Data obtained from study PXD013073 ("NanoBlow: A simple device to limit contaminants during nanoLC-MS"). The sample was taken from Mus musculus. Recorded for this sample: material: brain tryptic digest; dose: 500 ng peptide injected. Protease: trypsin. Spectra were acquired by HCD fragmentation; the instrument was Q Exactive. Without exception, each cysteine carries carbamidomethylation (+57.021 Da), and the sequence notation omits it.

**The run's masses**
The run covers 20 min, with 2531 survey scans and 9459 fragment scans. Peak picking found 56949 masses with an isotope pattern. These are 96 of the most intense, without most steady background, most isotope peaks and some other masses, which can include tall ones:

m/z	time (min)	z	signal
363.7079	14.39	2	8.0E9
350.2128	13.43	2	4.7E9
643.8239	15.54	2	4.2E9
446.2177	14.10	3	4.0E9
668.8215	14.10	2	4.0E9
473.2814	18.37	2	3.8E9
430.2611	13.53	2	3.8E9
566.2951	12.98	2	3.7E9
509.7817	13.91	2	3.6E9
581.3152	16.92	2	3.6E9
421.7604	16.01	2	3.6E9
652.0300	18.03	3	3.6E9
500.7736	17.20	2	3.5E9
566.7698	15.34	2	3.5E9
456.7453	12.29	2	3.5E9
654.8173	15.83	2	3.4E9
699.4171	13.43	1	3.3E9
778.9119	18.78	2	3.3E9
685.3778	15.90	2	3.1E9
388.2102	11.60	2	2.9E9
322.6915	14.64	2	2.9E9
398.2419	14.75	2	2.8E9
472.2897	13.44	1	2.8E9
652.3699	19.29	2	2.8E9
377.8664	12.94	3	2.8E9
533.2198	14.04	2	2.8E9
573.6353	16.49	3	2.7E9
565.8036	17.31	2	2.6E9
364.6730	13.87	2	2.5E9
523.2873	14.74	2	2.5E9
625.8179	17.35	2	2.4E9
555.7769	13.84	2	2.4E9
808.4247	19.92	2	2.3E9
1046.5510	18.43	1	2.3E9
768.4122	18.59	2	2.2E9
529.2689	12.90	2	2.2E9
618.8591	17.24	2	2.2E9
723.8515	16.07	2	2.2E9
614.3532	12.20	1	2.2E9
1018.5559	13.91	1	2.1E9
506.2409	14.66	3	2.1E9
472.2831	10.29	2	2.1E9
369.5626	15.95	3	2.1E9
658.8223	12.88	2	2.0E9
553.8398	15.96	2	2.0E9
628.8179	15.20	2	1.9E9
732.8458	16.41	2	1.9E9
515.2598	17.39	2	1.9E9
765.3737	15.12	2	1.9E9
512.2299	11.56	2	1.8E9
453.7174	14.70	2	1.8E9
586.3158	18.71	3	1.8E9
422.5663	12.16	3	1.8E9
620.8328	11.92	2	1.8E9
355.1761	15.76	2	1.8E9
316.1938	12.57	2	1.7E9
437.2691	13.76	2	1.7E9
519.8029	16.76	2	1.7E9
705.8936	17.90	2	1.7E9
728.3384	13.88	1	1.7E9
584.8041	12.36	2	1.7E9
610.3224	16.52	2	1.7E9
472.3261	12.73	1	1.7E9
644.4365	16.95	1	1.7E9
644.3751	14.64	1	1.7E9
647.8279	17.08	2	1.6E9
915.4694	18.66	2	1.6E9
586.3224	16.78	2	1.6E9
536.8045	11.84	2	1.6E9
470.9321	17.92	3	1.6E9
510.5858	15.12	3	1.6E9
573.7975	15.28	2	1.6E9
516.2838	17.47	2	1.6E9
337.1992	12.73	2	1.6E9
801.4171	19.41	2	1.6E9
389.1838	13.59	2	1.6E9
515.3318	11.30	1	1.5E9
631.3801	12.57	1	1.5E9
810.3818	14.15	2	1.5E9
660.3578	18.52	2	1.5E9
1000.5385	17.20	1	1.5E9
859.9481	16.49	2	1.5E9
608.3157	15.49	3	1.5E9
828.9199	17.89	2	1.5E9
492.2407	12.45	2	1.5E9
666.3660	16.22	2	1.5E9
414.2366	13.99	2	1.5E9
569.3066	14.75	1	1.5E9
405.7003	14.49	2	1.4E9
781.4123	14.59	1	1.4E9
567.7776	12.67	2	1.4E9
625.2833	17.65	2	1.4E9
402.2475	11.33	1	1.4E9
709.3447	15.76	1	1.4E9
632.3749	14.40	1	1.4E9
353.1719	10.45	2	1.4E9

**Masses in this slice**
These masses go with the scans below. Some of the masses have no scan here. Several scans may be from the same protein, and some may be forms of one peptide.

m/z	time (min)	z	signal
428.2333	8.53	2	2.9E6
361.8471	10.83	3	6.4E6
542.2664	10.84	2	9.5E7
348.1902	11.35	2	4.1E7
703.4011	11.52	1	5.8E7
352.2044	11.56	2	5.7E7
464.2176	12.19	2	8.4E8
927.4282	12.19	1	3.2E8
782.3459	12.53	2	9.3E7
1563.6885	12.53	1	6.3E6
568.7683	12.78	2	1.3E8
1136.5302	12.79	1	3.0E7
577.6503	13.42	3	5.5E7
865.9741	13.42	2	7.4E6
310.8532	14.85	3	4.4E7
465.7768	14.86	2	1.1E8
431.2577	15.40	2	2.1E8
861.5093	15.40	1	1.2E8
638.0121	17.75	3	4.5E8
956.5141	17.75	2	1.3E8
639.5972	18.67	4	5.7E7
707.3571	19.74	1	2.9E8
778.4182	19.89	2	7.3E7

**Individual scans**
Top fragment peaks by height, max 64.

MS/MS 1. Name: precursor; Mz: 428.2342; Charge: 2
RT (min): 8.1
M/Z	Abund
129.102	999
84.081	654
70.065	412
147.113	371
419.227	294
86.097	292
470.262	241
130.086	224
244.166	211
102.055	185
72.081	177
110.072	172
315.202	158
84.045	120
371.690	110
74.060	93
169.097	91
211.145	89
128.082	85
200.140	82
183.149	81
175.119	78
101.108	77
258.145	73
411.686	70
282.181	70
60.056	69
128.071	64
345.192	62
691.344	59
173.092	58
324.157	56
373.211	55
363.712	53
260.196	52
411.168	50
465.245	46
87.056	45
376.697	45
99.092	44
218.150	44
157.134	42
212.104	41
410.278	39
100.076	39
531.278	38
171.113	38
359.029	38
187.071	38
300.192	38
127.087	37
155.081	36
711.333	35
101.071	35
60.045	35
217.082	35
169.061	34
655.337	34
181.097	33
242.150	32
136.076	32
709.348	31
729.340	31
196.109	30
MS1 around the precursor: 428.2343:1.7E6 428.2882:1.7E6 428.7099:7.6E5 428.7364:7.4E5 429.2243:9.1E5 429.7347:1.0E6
ID: EGAKPPEK
Certainty: 99%
Source protein: Neurofilament heavy polypeptide (Nefh, P19246)
Explained peaks: {"70.065": "immonium P", "84.045": "immonium E-18", "84.081": "immonium K-17", "101.108": "immonium K", "102.055": "a1", "129.102": "y1-18", "130.086": "y1-17", "147.113": "y1", "169.061": "b2-18", "187.071": "b2", "258.145": "y2-18", "324.157": "int PPE", "363.712": "y7^2", "373.211": "y3", "419.227": "precursor-18^2", "465.245": "b5-18", "470.262": "y4", "691.344": "b7-18", "709.348": "b7"}

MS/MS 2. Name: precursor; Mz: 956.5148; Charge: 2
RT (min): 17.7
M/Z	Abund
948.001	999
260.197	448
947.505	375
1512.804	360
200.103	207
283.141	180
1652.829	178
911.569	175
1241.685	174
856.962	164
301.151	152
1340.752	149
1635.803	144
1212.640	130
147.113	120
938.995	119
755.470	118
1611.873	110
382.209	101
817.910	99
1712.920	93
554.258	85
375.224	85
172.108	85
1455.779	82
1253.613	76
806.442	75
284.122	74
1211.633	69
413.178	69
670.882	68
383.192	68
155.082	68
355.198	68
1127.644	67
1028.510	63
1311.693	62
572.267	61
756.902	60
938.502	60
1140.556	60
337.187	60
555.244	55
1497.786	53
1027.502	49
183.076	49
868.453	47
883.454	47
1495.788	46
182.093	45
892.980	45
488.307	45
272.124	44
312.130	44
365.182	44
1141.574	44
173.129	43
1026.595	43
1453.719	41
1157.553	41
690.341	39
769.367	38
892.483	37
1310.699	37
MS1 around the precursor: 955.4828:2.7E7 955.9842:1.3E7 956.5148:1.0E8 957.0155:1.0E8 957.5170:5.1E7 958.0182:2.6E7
ID: QATVGDVNTDRPGLLDLK
Certainty: 99%
Source protein: Acyl-CoA-binding protein (Dbi, P31786)
Explained peaks: {"147.113": "y1", "155.082": "int PG", "172.108": "a2", "182.093": "b2-18", "183.076": "b2-17", "200.103": "b2", "260.197": "y2", "272.124": "int VGD", "283.141": "b3-18", "284.122": "b3-17", "301.151": "b3", "375.224": "y3", "382.209": "b4-18", "383.192": "b4-17", "488.307": "y4", "554.258": "b6-18", "555.244": "b6-17", "572.267": "b6", "670.882": "y12^2", "755.470": "y7", "756.902": "y14^2", "806.442": "y15^2", "817.910": "b16-18^2", "856.962": "y16^2", "883.454": "b17^2", "892.483": "y17^2", "892.980": "y17^2 iso1", "911.569": "y8", "947.505": "precursor-18^2", "948.001": "precursor-17^2", "1026.595": "y9", "1127.644": "y10", "1157.553": "b11", "1241.685": "y11", "1340.752": "y12", "1455.779": "y13", "1495.788": "y14-17", "1512.804": "y14", "1611.873": "y15", "1635.803": "b16-17", "1652.829": "b16", "1712.920": "y16"}
Probably co-isolated: SSHTWVALSHIAGLCNR/2 at m/z 954.98, with b3 312.130, b4 413.178, b7 769.367, y11 1211.633, y12 1310.699

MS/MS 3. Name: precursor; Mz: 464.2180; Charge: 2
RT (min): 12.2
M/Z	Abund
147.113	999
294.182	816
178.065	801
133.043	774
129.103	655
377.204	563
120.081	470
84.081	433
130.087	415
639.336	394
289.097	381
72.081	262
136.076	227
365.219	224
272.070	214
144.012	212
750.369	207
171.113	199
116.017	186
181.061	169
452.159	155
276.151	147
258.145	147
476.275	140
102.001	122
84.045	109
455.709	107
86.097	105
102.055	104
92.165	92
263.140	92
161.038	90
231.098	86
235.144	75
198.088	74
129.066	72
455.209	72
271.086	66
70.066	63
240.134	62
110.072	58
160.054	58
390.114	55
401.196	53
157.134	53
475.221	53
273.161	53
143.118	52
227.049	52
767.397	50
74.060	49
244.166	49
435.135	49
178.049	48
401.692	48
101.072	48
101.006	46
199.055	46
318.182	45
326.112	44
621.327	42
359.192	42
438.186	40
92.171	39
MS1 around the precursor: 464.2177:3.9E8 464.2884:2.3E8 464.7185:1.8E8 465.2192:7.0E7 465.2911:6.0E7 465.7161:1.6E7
ID: CQYVTEK
Certainty: 99%
Source protein: Fructose-bisphosphate aldolase A (Aldoa, P05064) (or a close relative)
Explained peaks: {"72.081": "immonium V", "74.060": "immonium T", "84.045": "immonium E-18", "84.081": "immonium K-17", "101.072": "immonium Q", "102.055": "immonium E", "129.103": "y1-18", "130.087": "y1-17", "133.043": "a1", "136.076": "immonium Y", "147.113": "y1", "231.098": "int TE", "235.144": "int YV-28", "258.145": "y2-18", "263.140": "int YV", "271.086": "b2-18", "272.070": "b2-17", "289.097": "b2", "359.192": "y3-18", "377.204": "y3", "435.135": "b3-17", "452.159": "b3", "455.209": "precursor-18^2", "476.275": "y4", "621.327": "y5-18", "639.336": "y5", "750.369": "y6-17", "767.397": "y6"}

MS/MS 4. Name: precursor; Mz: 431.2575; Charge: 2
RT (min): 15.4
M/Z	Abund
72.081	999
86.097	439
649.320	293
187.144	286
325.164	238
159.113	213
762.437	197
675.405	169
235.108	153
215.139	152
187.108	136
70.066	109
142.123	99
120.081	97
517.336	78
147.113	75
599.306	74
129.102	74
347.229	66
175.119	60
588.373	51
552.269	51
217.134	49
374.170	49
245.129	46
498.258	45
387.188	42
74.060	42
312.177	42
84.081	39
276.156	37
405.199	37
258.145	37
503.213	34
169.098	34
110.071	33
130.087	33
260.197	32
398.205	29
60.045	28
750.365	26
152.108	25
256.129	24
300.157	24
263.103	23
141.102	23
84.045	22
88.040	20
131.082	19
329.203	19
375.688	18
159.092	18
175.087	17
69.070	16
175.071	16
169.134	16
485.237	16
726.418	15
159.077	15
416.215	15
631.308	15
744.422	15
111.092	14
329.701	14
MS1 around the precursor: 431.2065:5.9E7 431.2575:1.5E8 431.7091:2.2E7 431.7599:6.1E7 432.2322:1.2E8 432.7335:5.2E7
ID: VSSAGLSLK
Certainty: 99%
Source protein: Alpha-internexin (Ina, P46660)
Explained peaks: {"60.045": "immonium S", "72.081": "immonium V", "84.081": "immonium K-17", "86.097": "immonium L/I", "129.102": "y1-18", "130.087": "y1-17", "131.082": "int SA-28", "147.113": "y1", "159.077": "int SA", "159.113": "a2", "169.098": "b2-18", "175.071": "int SS", "187.108": "b2", "256.129": "b3-18", "258.145": "int GLS", "260.197": "y2", "329.203": "y7-18^2", "347.229": "y3", "517.336": "y5", "588.373": "y6", "675.405": "y7", "744.422": "y8-18", "762.437": "y8"}

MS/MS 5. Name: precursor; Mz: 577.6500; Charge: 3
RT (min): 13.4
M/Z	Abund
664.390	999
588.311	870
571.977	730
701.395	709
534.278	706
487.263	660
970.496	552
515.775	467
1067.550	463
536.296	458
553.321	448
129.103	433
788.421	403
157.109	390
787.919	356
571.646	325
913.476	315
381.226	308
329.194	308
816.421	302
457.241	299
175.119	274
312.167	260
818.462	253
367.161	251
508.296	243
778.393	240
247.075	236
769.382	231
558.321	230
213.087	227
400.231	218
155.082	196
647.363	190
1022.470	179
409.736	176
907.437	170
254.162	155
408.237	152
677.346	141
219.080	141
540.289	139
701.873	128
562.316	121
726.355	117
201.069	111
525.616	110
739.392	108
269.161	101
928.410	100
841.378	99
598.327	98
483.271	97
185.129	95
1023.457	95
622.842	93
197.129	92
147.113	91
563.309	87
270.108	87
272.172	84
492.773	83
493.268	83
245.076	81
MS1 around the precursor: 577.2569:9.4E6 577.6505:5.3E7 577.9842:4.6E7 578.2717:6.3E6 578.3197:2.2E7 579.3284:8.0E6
ID: RPPGQKPGPDLTSAPGR
Certainty: 99%
Source protein: Rabphilin-3A (Rph3a, P47708)
Explained peaks: {"155.082": "int PG", "157.109": "y1-18", "175.119": "y1", "213.087": "int PD", "254.162": "b2", "270.108": "int GPD", "312.167": "y3-17", "329.194": "y3", "367.161": "int PGPD", "381.226": "b7^2", "400.231": "y4", "408.237": "b4", "409.736": "b8^2", "457.241": "y9^2", "487.263": "y5", "515.775": "b10^2", "525.616": "y16^3", "534.278": "y11^2", "536.296": "b5", "563.309": "b11-18^2", "571.646": "precursor-18^3", "571.977": "precursor-17^3", "588.311": "y6", "598.327": "y12^2", "622.842": "b12^2", "647.363": "b6-17", "664.390": "b6", "701.395": "y7", "701.873": "b14^2", "739.392": "y15^2", "787.919": "y16^2", "788.421": "y16^2 iso1", "816.421": "y8", "818.462": "b8", "913.476": "y9", "970.496": "y10", "1067.550": "y11"}
Probably co-isolated: GGLSDGEGPPGGR/2 at m/z 578.28, with y5 483.271, y6 540.289, y8 726.355, y9 841.378, y10 928.410

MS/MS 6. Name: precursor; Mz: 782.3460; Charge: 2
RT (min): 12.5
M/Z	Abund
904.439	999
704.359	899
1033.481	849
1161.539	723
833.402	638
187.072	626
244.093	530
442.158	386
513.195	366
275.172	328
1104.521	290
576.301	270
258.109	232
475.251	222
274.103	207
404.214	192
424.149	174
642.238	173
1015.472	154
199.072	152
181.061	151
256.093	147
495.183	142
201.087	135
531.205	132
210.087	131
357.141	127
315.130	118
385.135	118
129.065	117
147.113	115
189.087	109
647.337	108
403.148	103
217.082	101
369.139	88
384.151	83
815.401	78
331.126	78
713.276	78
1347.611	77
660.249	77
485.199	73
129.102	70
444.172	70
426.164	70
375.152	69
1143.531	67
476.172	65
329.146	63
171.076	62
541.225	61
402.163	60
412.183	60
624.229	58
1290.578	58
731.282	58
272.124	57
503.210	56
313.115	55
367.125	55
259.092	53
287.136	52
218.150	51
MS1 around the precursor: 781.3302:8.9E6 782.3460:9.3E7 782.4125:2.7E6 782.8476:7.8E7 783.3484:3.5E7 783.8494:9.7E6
ID: ESGEGAEAEGATAEGAK
Certainty: 99%
Source protein: Myristoylated alanine-rich C-kinase substrate (Marcks, P26645)
Explained peaks: {"129.065": "int GA", "129.102": "y1-18", "147.113": "y1", "187.072": "int GE", "189.087": "a2", "199.072": "b2-18", "201.087": "int AE", "217.082": "b2", "218.150": "y2", "244.093": "int GEG", "256.093": "b3-18", "258.109": "int EGA", "272.124": "int AEA", "274.103": "b3", "275.172": "y3", "315.130": "int GEGA", "329.146": "int GAEA", "331.126": "int SGEG", "375.152": "a4", "385.135": "b4-18", "403.148": "b4", "404.214": "y4", "442.158": "b5-18", "475.251": "y5", "503.210": "a6", "513.195": "b6-18", "531.205": "b6", "576.301": "y6", "642.238": "b7-18", "647.337": "y7", "660.249": "b7", "704.359": "y8", "713.276": "b8-18", "731.282": "b8", "833.402": "y9", "904.439": "y10", "1015.472": "y11-18", "1033.481": "y11", "1104.521": "y12", "1143.531": "y13-18", "1161.539": "y13", "1290.578": "y14", "1347.611": "y15"}

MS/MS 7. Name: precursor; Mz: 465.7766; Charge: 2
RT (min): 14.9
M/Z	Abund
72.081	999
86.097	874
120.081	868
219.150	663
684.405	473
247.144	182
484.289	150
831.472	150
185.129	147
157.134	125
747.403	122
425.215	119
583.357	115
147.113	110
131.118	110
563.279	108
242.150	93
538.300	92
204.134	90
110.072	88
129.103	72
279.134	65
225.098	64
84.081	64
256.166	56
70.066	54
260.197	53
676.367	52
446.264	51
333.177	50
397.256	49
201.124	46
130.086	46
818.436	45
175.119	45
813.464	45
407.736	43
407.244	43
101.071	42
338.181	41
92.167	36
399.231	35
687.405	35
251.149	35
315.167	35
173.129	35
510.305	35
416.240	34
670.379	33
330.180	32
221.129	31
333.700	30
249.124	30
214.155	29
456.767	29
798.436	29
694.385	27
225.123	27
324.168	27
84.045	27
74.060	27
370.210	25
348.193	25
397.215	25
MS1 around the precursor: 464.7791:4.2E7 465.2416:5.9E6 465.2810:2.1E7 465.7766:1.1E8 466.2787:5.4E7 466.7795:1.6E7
ID: VFTVSHIK
Certainty: 99%
Source protein: Synaptic vesicle glycoprotein 2B (Sv2b, Q8BG39)
Explained peaks: {"72.081": "immonium V", "74.060": "immonium T", "84.081": "immonium K-17", "86.097": "immonium L/I", "110.072": "immonium H", "120.081": "immonium F", "129.103": "y1-18", "130.086": "y1-17", "147.113": "y1", "173.129": "int TV-28", "201.124": "int TV", "219.150": "a2", "221.129": "int FT-28", "225.098": "int SH", "247.144": "b2", "249.124": "int FT", "251.149": "int HI", "260.197": "y2", "324.168": "int VSH", "330.180": "b3-18", "333.700": "y6-18^2", "338.181": "int SHI", "348.193": "b3", "397.256": "y3", "416.240": "y7^2", "425.215": "int TVSH", "456.767": "precursor-18^2", "484.289": "y4", "583.357": "y5", "684.405": "y6", "813.464": "y7-18", "831.472": "y7"}

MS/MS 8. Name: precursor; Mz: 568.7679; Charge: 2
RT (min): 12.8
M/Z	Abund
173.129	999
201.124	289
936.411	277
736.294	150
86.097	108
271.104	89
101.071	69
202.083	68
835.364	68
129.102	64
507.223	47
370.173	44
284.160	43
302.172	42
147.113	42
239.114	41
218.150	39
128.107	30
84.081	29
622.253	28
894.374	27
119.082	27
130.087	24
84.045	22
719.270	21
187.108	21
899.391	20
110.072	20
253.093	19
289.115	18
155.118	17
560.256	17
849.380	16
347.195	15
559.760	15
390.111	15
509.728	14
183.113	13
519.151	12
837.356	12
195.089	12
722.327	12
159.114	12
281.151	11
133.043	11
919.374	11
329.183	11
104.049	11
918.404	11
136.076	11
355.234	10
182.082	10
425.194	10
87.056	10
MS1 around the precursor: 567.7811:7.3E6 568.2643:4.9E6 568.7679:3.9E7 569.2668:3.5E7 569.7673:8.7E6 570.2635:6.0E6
ID: TVTVNDCEAK
Certainty: 99%
Source protein: Sodium- and chloride-dependent GABA transporter 3 (Slc6a11, P31650)
Explained peaks: {"84.045": "immonium E-18", "84.081": "immonium K-17", "87.056": "immonium N", "129.102": "y1-18", "130.087": "y1-17", "133.043": "immonium C(cam)", "147.113": "y1", "173.129": "a2", "183.113": "b2-18", "201.124": "b2", "218.150": "y2", "284.160": "b3-18", "302.172": "b3", "329.183": "y3-18", "347.195": "y3", "390.111": "int NDC", "507.223": "y4", "509.728": "y9-17^2", "519.151": "int NDCE", "559.760": "precursor-18^2", "560.256": "precursor-17^2", "622.253": "y5", "719.270": "y6-17", "736.294": "y6", "835.364": "y7", "918.404": "y8-18", "936.411": "y8"}

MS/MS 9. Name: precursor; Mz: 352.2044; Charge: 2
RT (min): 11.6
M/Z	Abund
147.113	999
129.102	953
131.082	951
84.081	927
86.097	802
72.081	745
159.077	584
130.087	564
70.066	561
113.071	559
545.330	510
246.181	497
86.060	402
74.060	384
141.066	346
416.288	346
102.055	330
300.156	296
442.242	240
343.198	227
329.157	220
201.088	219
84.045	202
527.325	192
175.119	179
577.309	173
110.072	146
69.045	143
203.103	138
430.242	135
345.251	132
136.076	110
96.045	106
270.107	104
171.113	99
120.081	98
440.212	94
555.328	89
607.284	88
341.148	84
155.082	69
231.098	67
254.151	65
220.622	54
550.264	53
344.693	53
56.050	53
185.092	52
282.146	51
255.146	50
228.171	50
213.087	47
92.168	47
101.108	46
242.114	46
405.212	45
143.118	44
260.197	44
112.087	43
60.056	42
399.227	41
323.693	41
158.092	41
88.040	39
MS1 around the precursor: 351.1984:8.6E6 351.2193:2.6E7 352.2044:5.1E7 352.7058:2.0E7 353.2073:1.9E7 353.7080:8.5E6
ID: GTEAVVK
Certainty: 99%
Source protein: Plasma membrane calcium-transporting ATPase 2 (Atp2b2, Q9R0K7)
Explained peaks: {"72.081": "immonium V", "74.060": "immonium T", "84.045": "immonium E-18", "84.081": "immonium K-17", "101.108": "immonium K", "102.055": "immonium E", "129.102": "y1-18", "130.087": "y1-17", "131.082": "a2", "141.066": "b2-18", "143.118": "int AV-28", "147.113": "y1", "159.077": "b2", "171.113": "int AV", "201.088": "int EA", "203.103": "int TE-28", "213.087": "int TE-18", "228.171": "y2-18", "231.098": "int TE", "246.181": "y2", "270.107": "b3-18", "282.146": "int EAV-18", "300.156": "int EAV", "323.693": "y6^2", "341.148": "b4-18", "343.198": "precursor-18^2", "345.251": "y3", "399.227": "int EAVV", "416.288": "y4", "440.212": "b5-18", "527.325": "y5-18", "545.330": "y5"}

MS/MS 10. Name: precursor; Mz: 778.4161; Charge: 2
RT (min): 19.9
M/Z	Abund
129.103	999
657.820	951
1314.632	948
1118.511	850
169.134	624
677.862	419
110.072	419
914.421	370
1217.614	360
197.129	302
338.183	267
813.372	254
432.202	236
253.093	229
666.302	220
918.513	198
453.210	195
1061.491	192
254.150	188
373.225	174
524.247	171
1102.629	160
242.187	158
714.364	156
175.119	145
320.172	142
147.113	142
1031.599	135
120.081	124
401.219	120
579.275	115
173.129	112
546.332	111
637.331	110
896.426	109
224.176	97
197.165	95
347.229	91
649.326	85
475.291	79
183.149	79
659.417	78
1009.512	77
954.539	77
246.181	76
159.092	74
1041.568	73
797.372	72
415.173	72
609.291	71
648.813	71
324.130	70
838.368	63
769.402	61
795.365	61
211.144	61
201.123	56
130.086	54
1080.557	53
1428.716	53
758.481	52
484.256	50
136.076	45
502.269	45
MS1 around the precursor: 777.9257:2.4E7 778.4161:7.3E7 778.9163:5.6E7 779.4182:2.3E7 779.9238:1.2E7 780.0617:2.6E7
ID: KLPVGFTFSFPCR
Certainty: 90%
Source protein: Hexokinase-1 (Hk1, P17710)
Explained peaks: {"120.081": "immonium F", "169.134": "int PV-28", "175.119": "y1", "183.149": "int LP-28", "197.129": "int PV", "211.144": "int LP", "224.176": "b2-18", "242.187": "b2", "254.150": "int PVG", "401.219": "int PVGF", "415.173": "y3-17", "432.202": "y3", "502.269": "int PVGFT", "579.275": "y4", "609.291": "y10^2", "648.813": "y11-18^2", "657.820": "y11^2", "666.302": "y5", "714.364": "y12^2", "769.402": "precursor-18^2", "795.365": "y6-18", "813.372": "y6", "914.421": "y7", "1061.491": "y8", "1118.511": "y9", "1314.632": "y11"}

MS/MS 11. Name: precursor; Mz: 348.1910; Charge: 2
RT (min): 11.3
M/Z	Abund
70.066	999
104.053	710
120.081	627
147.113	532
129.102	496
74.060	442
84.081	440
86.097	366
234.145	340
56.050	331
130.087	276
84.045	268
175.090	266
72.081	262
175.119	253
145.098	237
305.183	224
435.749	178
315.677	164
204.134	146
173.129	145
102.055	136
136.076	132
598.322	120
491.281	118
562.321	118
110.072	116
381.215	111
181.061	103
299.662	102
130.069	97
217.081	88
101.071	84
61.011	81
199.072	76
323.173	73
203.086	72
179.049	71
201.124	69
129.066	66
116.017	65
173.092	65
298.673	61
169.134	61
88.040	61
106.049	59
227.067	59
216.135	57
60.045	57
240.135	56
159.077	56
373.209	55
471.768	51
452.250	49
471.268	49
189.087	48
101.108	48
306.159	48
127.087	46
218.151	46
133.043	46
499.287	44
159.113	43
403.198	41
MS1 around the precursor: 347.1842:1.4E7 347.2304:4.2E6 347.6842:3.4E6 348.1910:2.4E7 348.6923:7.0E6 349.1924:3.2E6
ID: no peptide assigned

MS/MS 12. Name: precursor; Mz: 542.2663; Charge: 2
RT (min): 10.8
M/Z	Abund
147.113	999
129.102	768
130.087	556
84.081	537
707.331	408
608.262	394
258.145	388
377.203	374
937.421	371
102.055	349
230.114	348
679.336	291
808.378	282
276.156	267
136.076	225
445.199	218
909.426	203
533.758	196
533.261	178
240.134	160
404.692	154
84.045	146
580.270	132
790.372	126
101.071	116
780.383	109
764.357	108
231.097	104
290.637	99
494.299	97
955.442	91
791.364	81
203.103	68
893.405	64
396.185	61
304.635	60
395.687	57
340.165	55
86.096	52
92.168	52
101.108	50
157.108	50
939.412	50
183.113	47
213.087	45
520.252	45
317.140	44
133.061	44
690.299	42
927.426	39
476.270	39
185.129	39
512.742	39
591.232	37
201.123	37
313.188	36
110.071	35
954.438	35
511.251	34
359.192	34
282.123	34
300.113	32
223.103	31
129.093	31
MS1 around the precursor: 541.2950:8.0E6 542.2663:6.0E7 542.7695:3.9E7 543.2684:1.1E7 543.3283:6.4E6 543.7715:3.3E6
Against scan 3, the neutral mass is about 156.10 Da heavier. Recurring here: that scan's y1, y3 and y4. Moved by the same mass: scan 3's b2 to 445.199 (b3 here), b3 to 608.262 (b4 here).
ID: RCQYVTEK
Certainty: 99%
Source protein: Fructose-bisphosphate aldolase A (Aldoa, P05064) (or a close relative)
Explained peaks: {"84.045": "immonium E-18", "84.081": "immonium K-17", "101.071": "immonium Q", "101.108": "immonium K", "102.055": "immonium E", "129.102": "y1-18", "130.087": "y1-17", "136.076": "immonium Y", "147.113": "y1", "183.113": "int VT-18", "201.123": "int VT", "203.103": "int TE-28", "213.087": "int TE-18", "231.097": "int TE", "258.145": "y2-18", "276.156": "y2", "300.113": "b2-17", "304.635": "b4^2", "317.140": "b2", "359.192": "y3-18", "377.203": "y3", "395.687": "b6-18^2", "404.692": "b6^2", "445.199": "b3", "476.270": "y4", "533.261": "precursor-18^2", "533.758": "precursor-17^2", "580.270": "a4", "591.232": "b4-17", "608.262": "b4", "679.336": "a5", "690.299": "b5-17", "707.331": "b5", "780.383": "a6", "790.372": "b6-18", "808.378": "b6", "909.426": "a7", "927.426": "y7", "937.421": "b7"}

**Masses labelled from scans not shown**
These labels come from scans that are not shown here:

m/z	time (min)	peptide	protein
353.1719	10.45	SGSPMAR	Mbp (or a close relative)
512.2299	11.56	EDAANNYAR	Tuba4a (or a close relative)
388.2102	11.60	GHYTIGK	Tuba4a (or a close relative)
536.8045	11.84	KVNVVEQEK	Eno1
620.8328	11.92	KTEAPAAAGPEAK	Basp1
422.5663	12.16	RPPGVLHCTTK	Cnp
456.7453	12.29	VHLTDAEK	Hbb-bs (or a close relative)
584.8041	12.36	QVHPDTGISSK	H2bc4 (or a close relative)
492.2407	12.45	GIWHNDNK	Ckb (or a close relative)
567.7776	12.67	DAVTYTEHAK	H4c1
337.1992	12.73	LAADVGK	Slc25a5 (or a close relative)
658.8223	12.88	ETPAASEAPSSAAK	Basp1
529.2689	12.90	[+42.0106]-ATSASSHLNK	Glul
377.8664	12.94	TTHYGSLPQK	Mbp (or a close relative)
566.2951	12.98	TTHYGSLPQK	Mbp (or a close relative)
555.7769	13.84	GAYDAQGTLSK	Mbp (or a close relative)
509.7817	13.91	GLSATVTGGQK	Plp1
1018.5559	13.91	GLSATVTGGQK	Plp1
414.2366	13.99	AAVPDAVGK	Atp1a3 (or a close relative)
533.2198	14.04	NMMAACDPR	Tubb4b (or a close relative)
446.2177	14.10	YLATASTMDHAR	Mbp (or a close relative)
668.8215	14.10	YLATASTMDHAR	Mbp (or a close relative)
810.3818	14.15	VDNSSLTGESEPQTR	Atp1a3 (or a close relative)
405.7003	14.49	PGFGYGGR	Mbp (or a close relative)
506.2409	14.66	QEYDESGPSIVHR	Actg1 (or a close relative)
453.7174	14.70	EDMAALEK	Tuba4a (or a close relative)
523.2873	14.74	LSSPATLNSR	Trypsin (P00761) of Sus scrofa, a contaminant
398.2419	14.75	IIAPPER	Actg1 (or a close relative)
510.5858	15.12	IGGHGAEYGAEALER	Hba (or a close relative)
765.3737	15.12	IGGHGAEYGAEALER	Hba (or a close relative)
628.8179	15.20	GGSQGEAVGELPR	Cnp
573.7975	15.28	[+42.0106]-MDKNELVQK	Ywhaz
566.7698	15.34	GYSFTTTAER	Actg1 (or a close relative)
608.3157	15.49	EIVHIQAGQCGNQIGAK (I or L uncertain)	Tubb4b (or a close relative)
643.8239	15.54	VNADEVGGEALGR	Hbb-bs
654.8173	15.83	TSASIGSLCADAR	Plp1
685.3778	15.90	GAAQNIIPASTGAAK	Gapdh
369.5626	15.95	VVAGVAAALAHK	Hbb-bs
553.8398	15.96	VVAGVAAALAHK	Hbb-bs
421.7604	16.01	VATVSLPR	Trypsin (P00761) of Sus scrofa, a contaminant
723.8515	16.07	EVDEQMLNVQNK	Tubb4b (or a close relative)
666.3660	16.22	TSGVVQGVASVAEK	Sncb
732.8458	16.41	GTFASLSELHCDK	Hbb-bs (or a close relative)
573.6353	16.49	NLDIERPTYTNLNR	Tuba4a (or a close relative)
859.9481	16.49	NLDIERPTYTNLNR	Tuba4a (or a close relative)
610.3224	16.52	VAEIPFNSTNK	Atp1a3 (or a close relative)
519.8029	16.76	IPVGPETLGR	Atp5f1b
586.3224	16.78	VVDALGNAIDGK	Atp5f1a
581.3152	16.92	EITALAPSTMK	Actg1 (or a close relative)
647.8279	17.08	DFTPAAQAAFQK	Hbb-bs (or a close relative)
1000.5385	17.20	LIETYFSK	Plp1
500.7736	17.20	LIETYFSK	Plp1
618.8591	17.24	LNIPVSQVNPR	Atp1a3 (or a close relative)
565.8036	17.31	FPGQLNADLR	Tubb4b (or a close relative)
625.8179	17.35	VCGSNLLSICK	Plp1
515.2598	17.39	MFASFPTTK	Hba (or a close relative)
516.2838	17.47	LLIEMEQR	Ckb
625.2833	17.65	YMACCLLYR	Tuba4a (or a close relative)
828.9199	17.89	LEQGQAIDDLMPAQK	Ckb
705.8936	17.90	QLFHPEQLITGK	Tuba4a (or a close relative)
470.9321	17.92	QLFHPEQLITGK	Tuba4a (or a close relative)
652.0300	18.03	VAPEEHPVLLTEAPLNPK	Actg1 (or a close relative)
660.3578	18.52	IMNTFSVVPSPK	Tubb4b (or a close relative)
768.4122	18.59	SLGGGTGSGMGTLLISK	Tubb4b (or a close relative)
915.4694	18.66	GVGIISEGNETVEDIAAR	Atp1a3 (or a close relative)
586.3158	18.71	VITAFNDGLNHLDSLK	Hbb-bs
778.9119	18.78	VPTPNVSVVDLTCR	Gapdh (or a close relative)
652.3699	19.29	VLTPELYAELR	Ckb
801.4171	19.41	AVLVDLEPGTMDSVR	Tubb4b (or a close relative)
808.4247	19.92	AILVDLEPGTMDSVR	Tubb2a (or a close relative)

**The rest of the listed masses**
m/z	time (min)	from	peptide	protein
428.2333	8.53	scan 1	EGAKPPEK	Nefh
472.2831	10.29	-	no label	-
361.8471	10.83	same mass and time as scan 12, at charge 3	RCQYVTEK	Aldoa (or a close relative)
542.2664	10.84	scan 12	RCQYVTEK	Aldoa (or a close relative)
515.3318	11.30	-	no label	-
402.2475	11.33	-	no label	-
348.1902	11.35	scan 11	no label	-
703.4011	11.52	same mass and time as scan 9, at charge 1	GTEAVVK	Atp2b2
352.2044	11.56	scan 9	GTEAVVK	Atp2b2
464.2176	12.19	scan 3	CQYVTEK	Aldoa (or a close relative)
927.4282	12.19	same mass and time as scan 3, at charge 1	CQYVTEK	Aldoa (or a close relative)
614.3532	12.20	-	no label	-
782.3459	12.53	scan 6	ESGEGAEAEGATAEGAK	Marcks
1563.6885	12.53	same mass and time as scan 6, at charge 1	ESGEGAEAEGATAEGAK	Marcks
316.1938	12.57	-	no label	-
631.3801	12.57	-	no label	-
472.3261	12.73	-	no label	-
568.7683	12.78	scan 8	TVTVNDCEAK	Slc6a11
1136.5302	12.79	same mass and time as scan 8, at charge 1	TVTVNDCEAK	Slc6a11
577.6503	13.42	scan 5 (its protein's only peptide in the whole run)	RPPGQKPGPDLTSAPGR	Rph3a (rests on one peptide)
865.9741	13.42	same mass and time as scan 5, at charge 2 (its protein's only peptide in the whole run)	RPPGQKPGPDLTSAPGR	Rph3a (rests on one peptide)
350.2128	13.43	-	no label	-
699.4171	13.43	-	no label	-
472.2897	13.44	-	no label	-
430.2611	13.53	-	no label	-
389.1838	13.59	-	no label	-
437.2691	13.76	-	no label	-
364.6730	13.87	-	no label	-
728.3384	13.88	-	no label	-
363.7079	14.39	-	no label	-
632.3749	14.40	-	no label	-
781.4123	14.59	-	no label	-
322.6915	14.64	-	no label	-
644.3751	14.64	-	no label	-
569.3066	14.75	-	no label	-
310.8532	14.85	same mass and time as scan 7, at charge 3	VFTVSHIK	Sv2b
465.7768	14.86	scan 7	VFTVSHIK	Sv2b
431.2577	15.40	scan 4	VSSAGLSLK	Ina
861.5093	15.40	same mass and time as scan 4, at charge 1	VSSAGLSLK	Ina
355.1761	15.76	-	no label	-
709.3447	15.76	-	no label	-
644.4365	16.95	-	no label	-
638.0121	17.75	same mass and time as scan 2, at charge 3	QATVGDVNTDRPGLLDLK	Dbi
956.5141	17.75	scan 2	QATVGDVNTDRPGLLDLK	Dbi
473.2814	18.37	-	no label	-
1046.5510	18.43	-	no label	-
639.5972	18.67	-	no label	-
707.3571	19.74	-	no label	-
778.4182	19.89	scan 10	KLPVGFTFSFPCR	Hk1

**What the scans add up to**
- Scans 3 and 12: 2 peptides of Fructose-bisphosphate aldolase A (Aldoa, P05064). These scans cover residues 201-208 of its 364 residues. Each could also come from a close relative.